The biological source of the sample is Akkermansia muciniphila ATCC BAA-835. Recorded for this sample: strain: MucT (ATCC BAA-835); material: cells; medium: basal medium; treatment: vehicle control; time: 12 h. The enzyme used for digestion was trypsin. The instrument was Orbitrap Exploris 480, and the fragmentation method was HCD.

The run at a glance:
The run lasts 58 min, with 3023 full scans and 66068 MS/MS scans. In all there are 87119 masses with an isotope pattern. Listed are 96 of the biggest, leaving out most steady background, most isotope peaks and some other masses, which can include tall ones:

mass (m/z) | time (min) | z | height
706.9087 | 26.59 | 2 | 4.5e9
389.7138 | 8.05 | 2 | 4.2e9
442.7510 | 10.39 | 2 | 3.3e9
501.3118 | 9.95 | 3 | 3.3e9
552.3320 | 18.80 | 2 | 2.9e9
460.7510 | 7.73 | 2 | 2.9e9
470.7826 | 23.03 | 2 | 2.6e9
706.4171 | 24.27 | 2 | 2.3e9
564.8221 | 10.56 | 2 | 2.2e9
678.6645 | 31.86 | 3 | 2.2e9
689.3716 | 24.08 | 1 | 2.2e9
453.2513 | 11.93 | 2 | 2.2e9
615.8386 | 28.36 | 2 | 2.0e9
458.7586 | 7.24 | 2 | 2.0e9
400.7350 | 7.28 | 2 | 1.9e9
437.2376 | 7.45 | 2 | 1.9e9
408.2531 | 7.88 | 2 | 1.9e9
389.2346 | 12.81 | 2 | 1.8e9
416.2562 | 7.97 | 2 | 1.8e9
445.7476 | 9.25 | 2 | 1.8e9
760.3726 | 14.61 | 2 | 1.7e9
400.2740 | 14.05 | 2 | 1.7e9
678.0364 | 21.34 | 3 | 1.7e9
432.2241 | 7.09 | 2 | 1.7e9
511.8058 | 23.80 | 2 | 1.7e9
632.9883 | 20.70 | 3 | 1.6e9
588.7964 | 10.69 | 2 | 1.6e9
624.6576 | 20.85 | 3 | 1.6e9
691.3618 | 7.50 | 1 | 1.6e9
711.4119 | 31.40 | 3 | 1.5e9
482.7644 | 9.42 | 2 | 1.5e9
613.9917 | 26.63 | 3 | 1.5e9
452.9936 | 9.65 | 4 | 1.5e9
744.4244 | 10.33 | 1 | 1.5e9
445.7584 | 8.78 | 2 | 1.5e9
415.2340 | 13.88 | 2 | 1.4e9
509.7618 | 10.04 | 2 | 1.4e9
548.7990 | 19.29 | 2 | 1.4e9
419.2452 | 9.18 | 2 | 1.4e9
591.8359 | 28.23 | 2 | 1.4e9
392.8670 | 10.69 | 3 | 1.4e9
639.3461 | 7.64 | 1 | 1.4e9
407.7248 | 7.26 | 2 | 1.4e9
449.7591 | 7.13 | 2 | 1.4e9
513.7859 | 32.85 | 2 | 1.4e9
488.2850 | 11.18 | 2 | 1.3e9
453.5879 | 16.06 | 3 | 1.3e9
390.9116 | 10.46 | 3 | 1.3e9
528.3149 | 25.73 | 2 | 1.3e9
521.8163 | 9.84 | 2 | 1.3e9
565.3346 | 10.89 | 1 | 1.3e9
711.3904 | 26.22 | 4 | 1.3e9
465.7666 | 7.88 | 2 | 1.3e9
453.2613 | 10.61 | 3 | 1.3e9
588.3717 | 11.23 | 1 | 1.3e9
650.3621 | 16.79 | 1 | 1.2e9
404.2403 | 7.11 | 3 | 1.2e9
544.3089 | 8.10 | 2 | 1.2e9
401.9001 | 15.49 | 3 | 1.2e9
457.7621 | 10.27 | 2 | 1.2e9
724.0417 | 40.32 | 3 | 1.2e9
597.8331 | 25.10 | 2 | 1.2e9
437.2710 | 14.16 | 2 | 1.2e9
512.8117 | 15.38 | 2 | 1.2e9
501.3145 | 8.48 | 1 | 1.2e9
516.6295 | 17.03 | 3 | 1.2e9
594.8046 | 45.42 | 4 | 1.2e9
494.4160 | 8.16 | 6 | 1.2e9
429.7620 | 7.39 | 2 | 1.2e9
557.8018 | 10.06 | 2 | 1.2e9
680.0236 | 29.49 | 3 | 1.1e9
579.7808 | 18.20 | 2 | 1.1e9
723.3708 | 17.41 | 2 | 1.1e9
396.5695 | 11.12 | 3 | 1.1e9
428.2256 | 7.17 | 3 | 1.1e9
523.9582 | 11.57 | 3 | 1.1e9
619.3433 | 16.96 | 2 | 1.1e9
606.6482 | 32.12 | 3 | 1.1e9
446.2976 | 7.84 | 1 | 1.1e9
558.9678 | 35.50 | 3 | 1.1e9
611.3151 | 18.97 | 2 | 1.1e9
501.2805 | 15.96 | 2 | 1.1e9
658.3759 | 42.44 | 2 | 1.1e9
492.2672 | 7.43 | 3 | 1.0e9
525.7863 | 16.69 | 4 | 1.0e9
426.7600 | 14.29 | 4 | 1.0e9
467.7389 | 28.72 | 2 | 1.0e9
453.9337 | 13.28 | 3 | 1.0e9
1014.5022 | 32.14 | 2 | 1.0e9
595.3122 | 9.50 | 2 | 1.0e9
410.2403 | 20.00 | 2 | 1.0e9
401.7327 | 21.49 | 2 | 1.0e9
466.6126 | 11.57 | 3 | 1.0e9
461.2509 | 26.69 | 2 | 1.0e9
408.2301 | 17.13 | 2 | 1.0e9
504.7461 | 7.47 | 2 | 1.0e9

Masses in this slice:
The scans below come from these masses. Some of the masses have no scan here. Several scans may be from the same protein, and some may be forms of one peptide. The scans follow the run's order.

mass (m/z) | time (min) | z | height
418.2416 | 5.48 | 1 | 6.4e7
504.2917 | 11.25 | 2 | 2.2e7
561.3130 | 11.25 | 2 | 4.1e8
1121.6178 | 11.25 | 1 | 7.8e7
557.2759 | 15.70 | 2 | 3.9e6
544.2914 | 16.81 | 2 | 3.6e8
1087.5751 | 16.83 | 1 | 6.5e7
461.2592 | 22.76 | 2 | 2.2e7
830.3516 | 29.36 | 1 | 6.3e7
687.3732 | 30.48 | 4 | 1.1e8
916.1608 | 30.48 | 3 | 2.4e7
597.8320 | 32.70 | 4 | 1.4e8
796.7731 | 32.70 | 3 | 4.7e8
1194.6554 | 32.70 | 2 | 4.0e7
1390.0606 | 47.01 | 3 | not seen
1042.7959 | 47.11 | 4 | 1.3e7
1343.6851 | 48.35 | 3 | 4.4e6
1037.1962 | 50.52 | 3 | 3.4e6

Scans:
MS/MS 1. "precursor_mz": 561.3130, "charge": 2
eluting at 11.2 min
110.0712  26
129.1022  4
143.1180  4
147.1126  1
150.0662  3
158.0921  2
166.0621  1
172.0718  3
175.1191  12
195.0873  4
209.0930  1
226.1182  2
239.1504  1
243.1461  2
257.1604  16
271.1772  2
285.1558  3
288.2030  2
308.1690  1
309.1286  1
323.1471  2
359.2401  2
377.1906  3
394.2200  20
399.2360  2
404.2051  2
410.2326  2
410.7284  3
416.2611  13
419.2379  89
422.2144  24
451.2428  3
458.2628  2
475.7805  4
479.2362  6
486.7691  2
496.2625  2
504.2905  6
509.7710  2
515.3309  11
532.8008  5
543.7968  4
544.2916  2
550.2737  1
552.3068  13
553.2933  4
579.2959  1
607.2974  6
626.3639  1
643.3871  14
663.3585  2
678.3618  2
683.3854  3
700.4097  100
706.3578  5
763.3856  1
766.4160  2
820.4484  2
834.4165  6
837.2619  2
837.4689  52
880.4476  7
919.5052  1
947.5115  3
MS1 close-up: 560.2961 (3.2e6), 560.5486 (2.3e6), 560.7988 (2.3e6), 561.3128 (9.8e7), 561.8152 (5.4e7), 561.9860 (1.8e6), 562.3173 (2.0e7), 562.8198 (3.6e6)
Marked peaks: 175.12 [y1 +R]; 288.20 [y2 +I]; 359.24 [y3 +A]; 416.26 [y4 +G]; 515.33 [y5 +V]; 643.39 [y6 +Q]; 700.41 [y7 +G]; 837.47 [y8 +H]; 419.24 [y8^2+]; 475.78 [y9^2+ +I]; 504.29 [y10^2+ +G]; 532.80 [y11^2+ +G]; 172.07 [b3 +GGG]; 285.16 [b4 +I]; 422.21 [b5 +H]; 479.24 [b6 +G]; 607.30 [b7 +Q]; 706.36 [b8 +V]; 763.39 [b9 +G]; 834.42 [b10 +A]; 947.51 [b11 +I]; 158.09 [y1-NH3]; 271.18 [y2-NH3]; 399.24 [y4-NH3]; 626.36 [y6-NH3]; 683.39 [y7-NH3]; 820.45 [y8-NH3]; 410.73 [y8-NH3^2+]; 404.21 [b5-H2O]; 257.16 [a4]; 394.22 [a5]; 451.24 [a6]; 579.30 [a7]; 919.51 [a11]; 552.31 [precursor-H2O^2+]; 195.09 [HG internal]; 308.17 [GIH internal]; 323.15 [HGQ internal]; 110.07 [H immonium]
Sequences that fit:
1) GGGIHGQVGAIR: 0.99
Protein: Small ribosomal subunit protein uS9 (rpsI, B2URH5)

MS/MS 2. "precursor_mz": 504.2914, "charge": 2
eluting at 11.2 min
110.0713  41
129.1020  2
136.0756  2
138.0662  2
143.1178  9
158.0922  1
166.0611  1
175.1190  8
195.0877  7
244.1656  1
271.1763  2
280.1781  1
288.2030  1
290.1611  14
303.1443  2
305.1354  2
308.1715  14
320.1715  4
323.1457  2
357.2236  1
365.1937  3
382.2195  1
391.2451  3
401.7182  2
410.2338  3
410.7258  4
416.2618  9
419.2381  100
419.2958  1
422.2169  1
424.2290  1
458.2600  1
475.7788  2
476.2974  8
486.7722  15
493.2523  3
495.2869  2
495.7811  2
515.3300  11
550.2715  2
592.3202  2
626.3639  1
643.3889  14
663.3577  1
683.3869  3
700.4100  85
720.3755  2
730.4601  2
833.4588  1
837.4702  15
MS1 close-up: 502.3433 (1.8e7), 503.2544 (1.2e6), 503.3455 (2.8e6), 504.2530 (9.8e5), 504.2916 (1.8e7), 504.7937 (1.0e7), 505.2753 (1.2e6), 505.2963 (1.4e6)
Against scan 1, this peptide measures about 114.04 Da lighter. The two peak together, so the shorter may have broken off the longer in the ion source. Shared peaks include scan 1's y2, y4, y5, y6, y7, y8, y8^2+ and y9^2+. Shifted by that mass: that scan's b5 to 308.17 (b3 here), b6 to 365.19 (b4 here), b7 to 493.25 (b5 here), b8 to 592.32 (b6 here), b10 to 720.38 (b8 here).
Marked peaks: 175.12 [y1 +R]; 288.20 [y2 +I]; 416.26 [y4 +GA]; 515.33 [y5 +V]; 643.39 [y6 +Q]; 700.41 [y7 +G]; 837.47 [y8 +H]; 419.24 [y8^2+]; 475.78 [y9^2+ +I]; 308.17 [b3 +GIH]; 365.19 [b4 +G]; 493.25 [b5 +Q]; 592.32 [b6 +V]; 720.38 [b8 +GA]; 833.46 [b9 +I]; 158.09 [y1-NH3]; 271.18 [y2-NH3]; 626.36 [y6-NH3]; 683.39 [y7-NH3]; 410.73 [y8-NH3^2+]; 290.16 [b3-H2O]; 143.12 [a2]; 280.18 [a3]; 495.29 [precursor-H2O^2+]; 495.78 [precursor-NH3^2+]; 195.09 [HG internal]; 323.15 [HGQ internal]; 422.22 [HGQV internal]; 110.07 [H immonium]
Sequences that fit:
1) GIHGQVGAIR: 0.99
Protein: Small ribosomal subunit protein uS9 (rpsI, B2URH5)

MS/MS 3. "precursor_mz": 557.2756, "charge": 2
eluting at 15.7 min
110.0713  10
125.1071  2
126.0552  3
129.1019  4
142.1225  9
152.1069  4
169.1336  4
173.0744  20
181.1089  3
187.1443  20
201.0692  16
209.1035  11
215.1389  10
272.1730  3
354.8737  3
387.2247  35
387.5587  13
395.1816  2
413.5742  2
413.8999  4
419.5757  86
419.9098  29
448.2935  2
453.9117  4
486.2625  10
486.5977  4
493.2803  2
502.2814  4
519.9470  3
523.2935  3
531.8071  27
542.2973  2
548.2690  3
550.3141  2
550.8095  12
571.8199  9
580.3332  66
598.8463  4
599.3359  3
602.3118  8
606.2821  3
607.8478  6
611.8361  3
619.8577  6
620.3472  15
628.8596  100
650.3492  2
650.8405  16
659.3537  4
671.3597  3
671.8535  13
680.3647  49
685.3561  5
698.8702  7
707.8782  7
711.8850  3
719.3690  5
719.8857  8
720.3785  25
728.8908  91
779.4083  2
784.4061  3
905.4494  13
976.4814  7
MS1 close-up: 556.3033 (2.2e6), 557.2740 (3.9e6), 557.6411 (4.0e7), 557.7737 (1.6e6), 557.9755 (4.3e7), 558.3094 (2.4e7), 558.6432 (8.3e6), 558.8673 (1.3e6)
Marked peaks: 606.28 [y6]; 719.37 [y7 +L]; 905.45 [y8 +W]; 976.48 [y9 +A]; 209.10 [b2 +HA]; 395.18 [b3 +W]; 181.11 [a2]; 548.27 [precursor-H2O^2+]; 110.07 [H immonium]
Sequences that fit:
1) HAWLTEGSGR: 0.55
2) something else: 0.45
Protein: Small ribosomal subunit protein uS9 (rpsI, B2URH5), if the peptide is right

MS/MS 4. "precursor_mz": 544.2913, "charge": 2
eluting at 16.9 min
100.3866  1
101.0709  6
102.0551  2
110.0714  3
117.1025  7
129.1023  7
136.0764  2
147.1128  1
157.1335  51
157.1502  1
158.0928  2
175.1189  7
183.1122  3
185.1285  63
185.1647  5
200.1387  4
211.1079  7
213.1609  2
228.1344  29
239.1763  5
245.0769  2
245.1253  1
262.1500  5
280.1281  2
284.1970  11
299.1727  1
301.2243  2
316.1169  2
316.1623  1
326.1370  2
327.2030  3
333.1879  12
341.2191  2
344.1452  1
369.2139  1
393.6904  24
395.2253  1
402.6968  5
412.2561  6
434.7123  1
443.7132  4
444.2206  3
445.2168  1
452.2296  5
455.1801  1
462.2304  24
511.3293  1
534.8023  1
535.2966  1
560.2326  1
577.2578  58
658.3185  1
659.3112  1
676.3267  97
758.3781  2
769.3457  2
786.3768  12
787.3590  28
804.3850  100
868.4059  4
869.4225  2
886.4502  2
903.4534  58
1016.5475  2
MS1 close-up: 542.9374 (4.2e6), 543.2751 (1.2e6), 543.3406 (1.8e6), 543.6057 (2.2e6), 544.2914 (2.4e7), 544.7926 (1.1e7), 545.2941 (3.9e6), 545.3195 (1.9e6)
Marked peaks: 175.12 [y1 +R]; 262.15 [y2 +S]; 333.19 [y3 +A]; 462.23 [y4 +E]; 577.26 [y5 +D]; 676.33 [y6 +V]; 804.39 [y7 +Q]; 402.70 [y7^2+]; 903.45 [y8 +V]; 452.23 [y8^2+]; 185.13 [b2 +AL]; 284.20 [b3 +V]; 412.26 [b4 +Q]; 511.33 [b5 +V]; 158.09 [y1-NH3]; 245.13 [y2-NH3]; 316.16 [y3-NH3]; 444.22 [y4-H2O]; 560.23 [y5-NH3]; 280.13 [y5-H2O^2+]; 658.32 [y6-H2O]; 786.38 [y7-H2O]; 787.36 [y7-NH3]; 393.69 [y7-H2O^2+]; 443.71 [y8-NH3^2+]; 395.23 [b4-NH3]; 157.13 [a2]; 185.16 [LV-CO internal]; 200.14 [VQ-CO internal]; 213.16 [LV internal]; 228.13 [VQ internal]; 245.08 [DE internal]; 326.14 [VDE-H2O internal]; 327.20 [VQV internal]; 341.22 [LVQ internal]; 344.15 [VDE internal]; 101.07 [Q immonium]; 102.06 [E immonium]
Sequences that fit:
1) ALVQVDEASR: 0.99
Protein: Small ribosomal subunit protein uS9 (rpsI, B2URH5)

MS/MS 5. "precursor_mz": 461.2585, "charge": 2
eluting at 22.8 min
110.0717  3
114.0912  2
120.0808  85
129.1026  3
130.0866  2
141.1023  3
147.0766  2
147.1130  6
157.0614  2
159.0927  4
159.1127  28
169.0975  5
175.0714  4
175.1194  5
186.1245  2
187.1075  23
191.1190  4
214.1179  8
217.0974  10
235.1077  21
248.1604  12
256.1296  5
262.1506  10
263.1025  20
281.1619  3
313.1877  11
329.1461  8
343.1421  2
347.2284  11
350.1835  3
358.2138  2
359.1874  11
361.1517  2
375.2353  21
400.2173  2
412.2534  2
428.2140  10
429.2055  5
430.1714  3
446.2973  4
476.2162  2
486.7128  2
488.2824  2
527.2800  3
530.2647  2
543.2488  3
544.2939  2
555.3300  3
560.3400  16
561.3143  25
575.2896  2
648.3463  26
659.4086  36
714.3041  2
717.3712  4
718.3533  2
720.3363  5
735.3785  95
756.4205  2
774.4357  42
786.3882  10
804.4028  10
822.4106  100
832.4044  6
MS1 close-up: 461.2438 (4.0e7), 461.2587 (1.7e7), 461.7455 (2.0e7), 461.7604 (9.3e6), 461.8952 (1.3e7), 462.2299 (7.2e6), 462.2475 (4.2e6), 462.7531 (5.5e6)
Marked peaks: 147.11 [y1 +K]; 248.16 [y2 +T]; 347.23 [y3 +V]; 446.30 [y4 +V]; 560.34 [y5 +N]; 659.41 [y6 +V]; 774.44 [y7 +D]; 263.10 [b2 +FD]; 476.22 [b4 +VN]; 129.10 [y1-H2O]; 130.09 [y1-NH3]; 756.42 [y7-H2O]; 235.11 [a2]; 313.19 [VNV internal]; 329.15 [DVN internal]; 412.25 [VNVV internal]; 428.21 [DVNV internal]; 120.08 [F immonium]
Sequences that fit:
1) FDVNVVTK: 0.99
Protein: Small ribosomal subunit protein uS9 (rpsI, B2URH5)
Another precursor seems to contribute: VSSSWLSR (2+), giving 175.12 [y1]; 187.11 [b2]; 262.15 [y2]; 375.24 [y3]; 561.31 [y4]; 648.35 [y5]; 735.38 [y6]; 822.41 [y7]

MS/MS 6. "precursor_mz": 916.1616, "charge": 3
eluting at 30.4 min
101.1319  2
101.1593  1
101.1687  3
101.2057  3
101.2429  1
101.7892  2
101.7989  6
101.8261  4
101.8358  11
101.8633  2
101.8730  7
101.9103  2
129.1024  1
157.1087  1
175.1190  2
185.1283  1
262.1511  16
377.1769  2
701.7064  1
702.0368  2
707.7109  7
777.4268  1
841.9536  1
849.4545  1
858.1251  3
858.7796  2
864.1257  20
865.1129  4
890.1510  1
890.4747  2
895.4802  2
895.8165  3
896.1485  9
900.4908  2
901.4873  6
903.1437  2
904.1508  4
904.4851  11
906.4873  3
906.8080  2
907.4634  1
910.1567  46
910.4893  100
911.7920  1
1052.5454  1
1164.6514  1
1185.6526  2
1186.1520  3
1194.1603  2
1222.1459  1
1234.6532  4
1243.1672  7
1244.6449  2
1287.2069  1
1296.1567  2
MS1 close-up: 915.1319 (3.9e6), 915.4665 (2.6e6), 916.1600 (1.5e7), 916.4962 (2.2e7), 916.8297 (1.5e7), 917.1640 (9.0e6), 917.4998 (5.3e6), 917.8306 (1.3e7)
Relative to scan 4, the neutral mass is about 1658.89 Da heavier. Shared peaks include scan 4's b2, y1 and y2.
Marked peaks: 175.12 [y1 +R]; 262.15 [y2 +S]; 377.18 [y3 +D]; 185.13 [b2 +AL]; 777.43 [b14^2+]; 841.95 [b15^2+ +E]; 1185.65 [b21^2+]; 1243.17 [b22^2+ +D]; 157.11 [y1-H2O]; 900.49 [y8-NH3]; 1052.55 [b10-NH3]; 906.49 [b16-H2O^2+]; 1234.65 [b22-NH3^2+]; 910.16 [precursor-H2O^3+]; 910.49 [precursor-NH3^3+]; 1186.15 [b21^2+ iso1]
Sequences that fit:
1) ALVQVDEASRSQLREFGLLTRDSR: 0.90
Protein: Small ribosomal subunit protein uS9 (rpsI, B2URH5)

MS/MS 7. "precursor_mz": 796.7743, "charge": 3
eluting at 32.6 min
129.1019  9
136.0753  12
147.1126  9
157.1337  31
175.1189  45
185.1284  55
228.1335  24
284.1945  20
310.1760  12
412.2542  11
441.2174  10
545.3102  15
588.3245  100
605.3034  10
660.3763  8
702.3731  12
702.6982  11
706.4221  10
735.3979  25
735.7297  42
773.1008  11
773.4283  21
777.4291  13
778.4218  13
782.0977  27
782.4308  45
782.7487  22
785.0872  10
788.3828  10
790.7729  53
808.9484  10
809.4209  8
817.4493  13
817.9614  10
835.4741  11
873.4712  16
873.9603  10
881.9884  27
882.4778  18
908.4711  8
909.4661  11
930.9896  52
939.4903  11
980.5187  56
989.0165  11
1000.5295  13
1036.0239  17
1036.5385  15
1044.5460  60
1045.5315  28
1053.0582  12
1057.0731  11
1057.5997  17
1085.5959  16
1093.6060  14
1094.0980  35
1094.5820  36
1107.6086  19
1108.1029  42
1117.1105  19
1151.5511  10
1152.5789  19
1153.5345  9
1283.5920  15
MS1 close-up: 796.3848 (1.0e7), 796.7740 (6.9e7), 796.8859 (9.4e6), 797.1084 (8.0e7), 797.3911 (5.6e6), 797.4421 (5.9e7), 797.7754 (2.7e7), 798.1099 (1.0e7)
Against scan 6, the neutral mass is about 358.16 Da lighter. The peaks in common include scan 6's b2, b14^2+ and y1.
Marked peaks: 175.12 [y1 +R]; 706.42 [y6]; 835.47 [y7 +E]; 660.38 [y11^2+]; 817.45 [y14^2+ +ASR]; 881.99 [y15^2+ +E]; 939.49 [y16^2+ +D]; 989.02 [y17^2+ +V]; 1053.06 [y18^2+ +Q]; 702.37 [y18^3+]; 735.40 [y19^3+ +V]; 185.13 [b2 +AL]; 284.19 [b3 +V]; 412.25 [b4 +Q]; 777.43 [b14^2+]; 1000.53 [b18^2+]; 1057.07 [b19^2+ +L]; 1107.61 [b20^2+ +T]; 773.43 [y13-NH3^2+]; 808.95 [y14-NH3^2+]; 873.47 [y15-NH3^2+]; 930.99 [y16-NH3^2+]; 980.52 [y17-NH3^2+]; 1044.55 [y18-NH3^2+]; 1093.61 [y19-H2O^2+]; 1094.10 [y19-NH3^2+]; 157.13 [a2]; 790.77 [precursor-H2O^3+]; 228.13 [VQ internal]; 735.73 [y19^3+ iso1]; 1108.10 [b20^2+ iso1]
Sequences that fit:
1) ALVQVDEASRSQLREFGLLTR: 0.99
Protein: Small ribosomal subunit protein uS9 (rpsI, B2URH5)

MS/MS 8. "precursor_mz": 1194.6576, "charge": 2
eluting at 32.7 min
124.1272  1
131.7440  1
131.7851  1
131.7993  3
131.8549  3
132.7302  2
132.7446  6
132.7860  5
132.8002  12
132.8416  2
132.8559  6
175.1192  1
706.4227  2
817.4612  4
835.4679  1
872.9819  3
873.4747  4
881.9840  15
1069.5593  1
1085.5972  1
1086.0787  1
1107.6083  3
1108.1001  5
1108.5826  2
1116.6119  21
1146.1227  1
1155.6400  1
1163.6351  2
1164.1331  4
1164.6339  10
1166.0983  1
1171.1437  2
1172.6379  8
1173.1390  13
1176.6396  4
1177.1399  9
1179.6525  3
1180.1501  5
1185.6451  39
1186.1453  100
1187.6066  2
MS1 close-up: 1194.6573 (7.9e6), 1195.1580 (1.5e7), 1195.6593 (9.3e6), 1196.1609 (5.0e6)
Same neutral mass as scan 7, at another charge and at about the same time. The peaks in common include that scan's b20^2+, y1, y6, y7, y14^2+ and y15^2+.
Marked peaks: 175.12 [y1 +R]; 706.42 [y6]; 835.47 [y7 +E]; 817.46 [y14^2+]; 881.98 [y15^2+ +E]; 1069.56 [b10]; 1107.61 [b20^2+]; 872.98 [y15-H2O^2+]; 873.47 [y15-NH3^2+]; 1185.65 [precursor-H2O^2+]; 1186.15 [precursor-NH3^2+]; 1108.10 [b20^2+ iso1]
Sequences that fit:
1) ALVQVDEASRSQLREFGLLTR: 0.90
Protein: Small ribosomal subunit protein uS9 (rpsI, B2URH5)

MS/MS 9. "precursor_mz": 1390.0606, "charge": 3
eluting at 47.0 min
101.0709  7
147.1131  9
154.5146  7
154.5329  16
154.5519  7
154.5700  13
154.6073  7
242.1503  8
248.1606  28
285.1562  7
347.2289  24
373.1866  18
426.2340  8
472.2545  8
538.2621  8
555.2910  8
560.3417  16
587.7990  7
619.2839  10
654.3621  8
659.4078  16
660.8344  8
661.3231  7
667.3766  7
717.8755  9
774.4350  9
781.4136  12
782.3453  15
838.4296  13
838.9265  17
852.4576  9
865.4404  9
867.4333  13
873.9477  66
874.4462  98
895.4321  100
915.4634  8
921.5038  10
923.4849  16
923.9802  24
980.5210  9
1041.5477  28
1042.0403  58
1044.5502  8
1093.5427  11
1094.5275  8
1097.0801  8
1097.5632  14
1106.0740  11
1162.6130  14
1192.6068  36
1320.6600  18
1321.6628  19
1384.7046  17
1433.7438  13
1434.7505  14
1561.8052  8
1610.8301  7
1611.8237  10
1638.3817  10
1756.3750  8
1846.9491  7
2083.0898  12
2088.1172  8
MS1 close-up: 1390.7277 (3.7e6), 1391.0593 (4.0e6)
Compared with scan 5, the neutral mass is about 3246.66 Da heavier. Shared peaks include scan 5's y1, y2, y3, y5, y6 and y7.
Marked peaks: 147.11 [y1 +K]; 248.16 [y2 +T]; 347.23 [y3 +V]; 560.34 [y5 +NV]; 659.41 [y6 +V]; 774.44 [y7 +D]; 921.50 [y8 +F]; 1610.83 [y14]; 1041.55 [y18^2+]; 619.28 [b5]; 782.35 [b6 +Y]; 895.43 [b7 +L]; 1093.54 [b9 +PT]; 1192.61 [b10 +V]; 1320.66 [b11 +Q]; 660.83 [b11^2+]; 1433.74 [b12 +L]; 1561.81 [b13 +Q]; 781.41 [b13^2+]; 838.43 [b14^2+ +N]; 873.95 [b15^2+ +A]; 923.48 [b16^2+ +V]; 538.26 [b9-H2O^2+]; 587.80 [b10-H2O^2+]; 865.44 [b15-NH3^2+]; 867.43 [a7]; 242.15 [QL internal]; 285.16 [NAV internal]; 373.19 [QPF internal]; 426.23 [PTVQ internal]; 472.25 [PFQV internal]; 667.38 [PTVQLQ internal]; 101.07 [Q immonium]; 838.93 [b14^2+ iso1]; 874.45 [b15^2+ iso1]; 923.98 [b16^2+ iso1]; 1042.04 [y18^2+ iso1]; 1321.66 [b11 iso1]; 1434.75 [b12 iso1]; 1611.82 [y14 iso1]
Sequences that fit:
1) RGFEEYLPTVQLQNAVLQPFQVTNTMNKFDVNVVTK: 0.99
Protein: Small ribosomal subunit protein uS9 (rpsI, B2URH5)

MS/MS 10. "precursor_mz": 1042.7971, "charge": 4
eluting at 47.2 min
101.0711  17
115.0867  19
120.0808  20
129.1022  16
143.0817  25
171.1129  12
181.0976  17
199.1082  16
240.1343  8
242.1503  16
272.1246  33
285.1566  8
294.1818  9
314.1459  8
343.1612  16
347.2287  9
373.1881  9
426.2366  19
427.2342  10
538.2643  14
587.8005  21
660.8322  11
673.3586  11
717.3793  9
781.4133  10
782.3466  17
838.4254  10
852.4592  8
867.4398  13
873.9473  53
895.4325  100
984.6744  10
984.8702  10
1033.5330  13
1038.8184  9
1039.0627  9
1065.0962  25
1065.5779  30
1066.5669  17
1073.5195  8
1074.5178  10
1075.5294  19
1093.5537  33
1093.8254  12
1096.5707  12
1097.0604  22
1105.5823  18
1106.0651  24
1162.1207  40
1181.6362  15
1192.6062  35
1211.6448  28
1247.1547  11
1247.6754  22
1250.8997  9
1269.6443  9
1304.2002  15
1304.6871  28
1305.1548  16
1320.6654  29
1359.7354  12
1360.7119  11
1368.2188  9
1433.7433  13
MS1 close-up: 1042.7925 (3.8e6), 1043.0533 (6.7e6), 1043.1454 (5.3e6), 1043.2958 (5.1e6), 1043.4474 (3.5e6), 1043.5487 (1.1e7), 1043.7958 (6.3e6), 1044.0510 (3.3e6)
Same neutral mass as scan 9, at another charge and at about the same time. Recurring here: that scan's b10, b11, b11^2+, b12, b13^2+, b14^2+, b15^2+ and y3.
Marked peaks: 347.23 [y3 +VTK]; 1105.58 [y19^2+]; 1162.12 [y20^2+ +L]; 1211.64 [y21^2+ +V]; 1247.15 [y22^2+ +A]; 1304.20 [y23^2+ +N]; 1368.22 [y24^2+ +Q]; 782.35 [b6]; 895.43 [b7 +L]; 1192.61 [b10 +PTV]; 1320.67 [b11 +Q]; 660.83 [b11^2+]; 1433.74 [b12 +L]; 717.38 [b12^2+]; 781.41 [b13^2+ +Q]; 838.43 [b14^2+ +N]; 873.95 [b15^2+ +A]; 129.10 [y1-H2O]; 1096.57 [y19-H2O^2+]; 1097.06 [y19-NH3^2+]; 1075.53 [b9-H2O]; 538.26 [b9-H2O^2+]; 587.80 [b10-H2O^2+]; 867.44 [a7]; 171.11 [AV internal]; 181.10 [PT-H2O internal]; 199.11 [PT internal]; 242.15 [QL internal]; 285.16 [NAV internal]; 314.15 [QNA internal]; 373.19 [QPF internal]; 426.24 [PTVQ internal]; 427.23 [LQNA internal]; 101.07 [Q immonium]; 120.08 [F immonium]
Sequences that fit:
1) RGFEEYLPTVQLQNAVLQPFQVTNTMNKFDVNVVTK: 0.90
Protein: Small ribosomal subunit protein uS9 (rpsI, B2URH5)

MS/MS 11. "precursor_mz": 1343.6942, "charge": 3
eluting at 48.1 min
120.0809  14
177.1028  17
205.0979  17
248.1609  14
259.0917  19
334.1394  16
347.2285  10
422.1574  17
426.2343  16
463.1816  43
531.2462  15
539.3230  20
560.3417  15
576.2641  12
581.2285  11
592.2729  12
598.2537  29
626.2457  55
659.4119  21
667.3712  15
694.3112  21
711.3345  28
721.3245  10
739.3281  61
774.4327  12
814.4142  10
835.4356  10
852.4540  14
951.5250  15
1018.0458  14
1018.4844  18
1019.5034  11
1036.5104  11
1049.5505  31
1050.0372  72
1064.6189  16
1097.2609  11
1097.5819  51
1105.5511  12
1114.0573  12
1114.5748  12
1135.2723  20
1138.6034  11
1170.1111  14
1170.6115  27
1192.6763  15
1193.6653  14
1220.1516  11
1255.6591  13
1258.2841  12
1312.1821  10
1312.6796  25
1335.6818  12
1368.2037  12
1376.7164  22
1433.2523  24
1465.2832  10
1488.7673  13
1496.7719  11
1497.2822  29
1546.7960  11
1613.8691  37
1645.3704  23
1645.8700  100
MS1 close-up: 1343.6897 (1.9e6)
Marked peaks: 248.16 [y2 +TK]; 347.23 [y3 +V]; 560.34 [y5 +NV]; 659.41 [y6 +V]; 774.43 [y7 +D]; 814.41 [y14^2+]; 1050.04 [y18^2+]; 1114.06 [y19^2+ +Q]; 1170.61 [y20^2+ +L]; 1220.15 [y21^2+ +V]; 1255.66 [y22^2+ +A]; 1312.68 [y23^2+ +N]; 1376.72 [y24^2+ +Q]; 1433.25 [y25^2+ +L]; 1497.28 [y26^2+ +Q]; 1546.80 [y27^2+ +V]; 1645.87 [y29^2+ +PT]; 205.10 [b2 +GF]; 334.14 [b3 +E]; 463.18 [b4 +E]; 626.25 [b5 +Y]; 739.33 [b6 +L]; 1036.51 [b9 +PTV]; 1105.55 [y19-NH3^2+]; 1138.60 [y20-CH4SO^2+]; 1368.20 [y24-NH3^2+]; 1465.28 [y26-CH4SO^2+]; 1488.77 [y26-NH3^2+]; 1613.87 [y29-CH4SO^2+]; 721.32 [b6-H2O]; 1018.48 [b9-H2O]; 177.10 [a2]; 598.25 [a5]; 711.33 [a6]; 259.09 [EE internal]; 422.16 [EEY internal]; 426.23 [PTVQ internal]; 539.32 [PTVQL internal]; 120.08 [F immonium]
Sequences that fit:
1) GFEEYLPTVQLQNAVLQPFQVTNTM(+15.99)N(+0.98)KFDVNVVTK: 0.40
2) GFEEYLPTVQLQNAVLQPFQVTN(+0.98)TM(+15.99)NKFDVNVVTK: 0.40
3) GFEEYLPTVQLQNAVLQPFQ(+0.98)VTNTM(+15.99)NKFDVNVVTK: 0.05
4) something else: 0.15
Too few site-determining ions to place the modification firmly.
Protein: Small ribosomal subunit protein uS9 (rpsI, B2URH5)

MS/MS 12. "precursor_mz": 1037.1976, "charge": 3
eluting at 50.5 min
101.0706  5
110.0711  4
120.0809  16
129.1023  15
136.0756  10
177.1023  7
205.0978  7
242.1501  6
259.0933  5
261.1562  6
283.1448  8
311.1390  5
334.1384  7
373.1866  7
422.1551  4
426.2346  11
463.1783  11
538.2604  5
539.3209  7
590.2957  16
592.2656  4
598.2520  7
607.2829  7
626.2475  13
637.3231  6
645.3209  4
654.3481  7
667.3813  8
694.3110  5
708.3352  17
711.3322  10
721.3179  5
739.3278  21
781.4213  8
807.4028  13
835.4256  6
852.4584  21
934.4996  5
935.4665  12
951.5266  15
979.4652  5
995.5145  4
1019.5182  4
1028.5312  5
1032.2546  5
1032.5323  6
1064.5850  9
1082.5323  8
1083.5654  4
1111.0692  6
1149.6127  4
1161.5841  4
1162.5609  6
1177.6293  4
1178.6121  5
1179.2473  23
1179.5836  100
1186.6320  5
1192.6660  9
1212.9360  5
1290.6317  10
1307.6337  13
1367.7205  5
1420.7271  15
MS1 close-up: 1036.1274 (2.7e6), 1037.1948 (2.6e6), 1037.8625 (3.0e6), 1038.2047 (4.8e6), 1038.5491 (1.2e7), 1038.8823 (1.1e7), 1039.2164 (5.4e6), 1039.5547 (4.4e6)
Marked peaks: 261.16 [y2 +NK]; 607.28 [y5 +NTM]; 708.34 [y6 +T]; 807.40 [y7 +V]; 935.47 [y8 +Q]; 1082.53 [y9 +F]; 1179.58 [y10 +P]; 590.30 [y10^2+]; 1307.63 [y11 +Q]; 1420.73 [y12 +L]; 205.10 [b2 +GF]; 334.14 [b3 +E]; 463.18 [b4 +E]; 626.25 [b5 +Y]; 739.33 [b6 +L]; 129.10 [y1-H2O]; 1161.58 [y10-H2O]; 1162.56 [y10-NH3]; 1290.63 [y11-NH3]; 645.32 [y11-H2O^2+]; 1028.53 [y18-H2O^2+]; 721.32 [b6-H2O]; 177.10 [a2]; 598.25 [a5]; 711.33 [a6]; 242.15 [QL internal]; 259.09 [EE internal]; 373.19 [QPF internal]; 422.16 [EEY internal]; 426.23 [PTVQ internal]; 539.32 [PTVQL internal]; 667.38 [PTVQLQ internal]; 101.07 [Q immonium]; 120.08 [F immonium]; 136.08 [Y immonium]
Sequences that fit:
1) GFEEYLPTVQLQNAVLQPFQVTNTMNK: 0.99
Protein: Small ribosomal subunit protein uS9 (rpsI, B2URH5)

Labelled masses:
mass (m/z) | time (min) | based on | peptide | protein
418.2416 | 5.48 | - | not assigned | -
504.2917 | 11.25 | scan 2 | GIHGQVGAIR | rpsI
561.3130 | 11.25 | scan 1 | GGGIHGQVGAIR | rpsI
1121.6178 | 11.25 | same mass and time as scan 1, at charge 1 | GGGIHGQVGAIR | rpsI
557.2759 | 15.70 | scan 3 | HAWLTEGSGR (uncertain) | rpsI, if the peptide is right
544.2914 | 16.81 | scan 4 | ALVQVDEASR | rpsI
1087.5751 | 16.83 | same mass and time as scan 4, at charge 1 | ALVQVDEASR | rpsI
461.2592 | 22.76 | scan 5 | FDVNVVTK | rpsI
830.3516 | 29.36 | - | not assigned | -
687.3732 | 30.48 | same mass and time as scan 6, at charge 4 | ALVQVDEASRSQLREFGLLTRDSR | rpsI
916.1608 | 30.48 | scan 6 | ALVQVDEASRSQLREFGLLTRDSR | rpsI
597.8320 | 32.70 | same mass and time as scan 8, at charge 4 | ALVQVDEASRSQLREFGLLTR | rpsI
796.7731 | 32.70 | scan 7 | ALVQVDEASRSQLREFGLLTR | rpsI
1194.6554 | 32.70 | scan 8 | ALVQVDEASRSQLREFGLLTR | rpsI
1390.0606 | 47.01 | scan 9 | RGFEEYLPTVQLQNAVLQPFQVTNTMNKFDVNVVTK | rpsI
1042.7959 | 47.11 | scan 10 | RGFEEYLPTVQLQNAVLQPFQVTNTMNKFDVNVVTK | rpsI
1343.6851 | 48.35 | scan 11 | GFEEYLPTVQLQNAVLQPFQVTNTM(+15.99)N(+0.98)KFDVNVVTK (site uncertain) | rpsI
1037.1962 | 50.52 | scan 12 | GFEEYLPTVQLQNAVLQPFQVTNTMNK | rpsI

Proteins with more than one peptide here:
- Scans 1, 2, 4, 5, 6, 7, 8, 9, 10, 11 and 12: 9 peptides of Small ribosomal subunit protein uS9 (rpsI, B2URH5). These scans cover residues 34-81 and 87-110 of its 131 residues. Scan 3 may belong here too.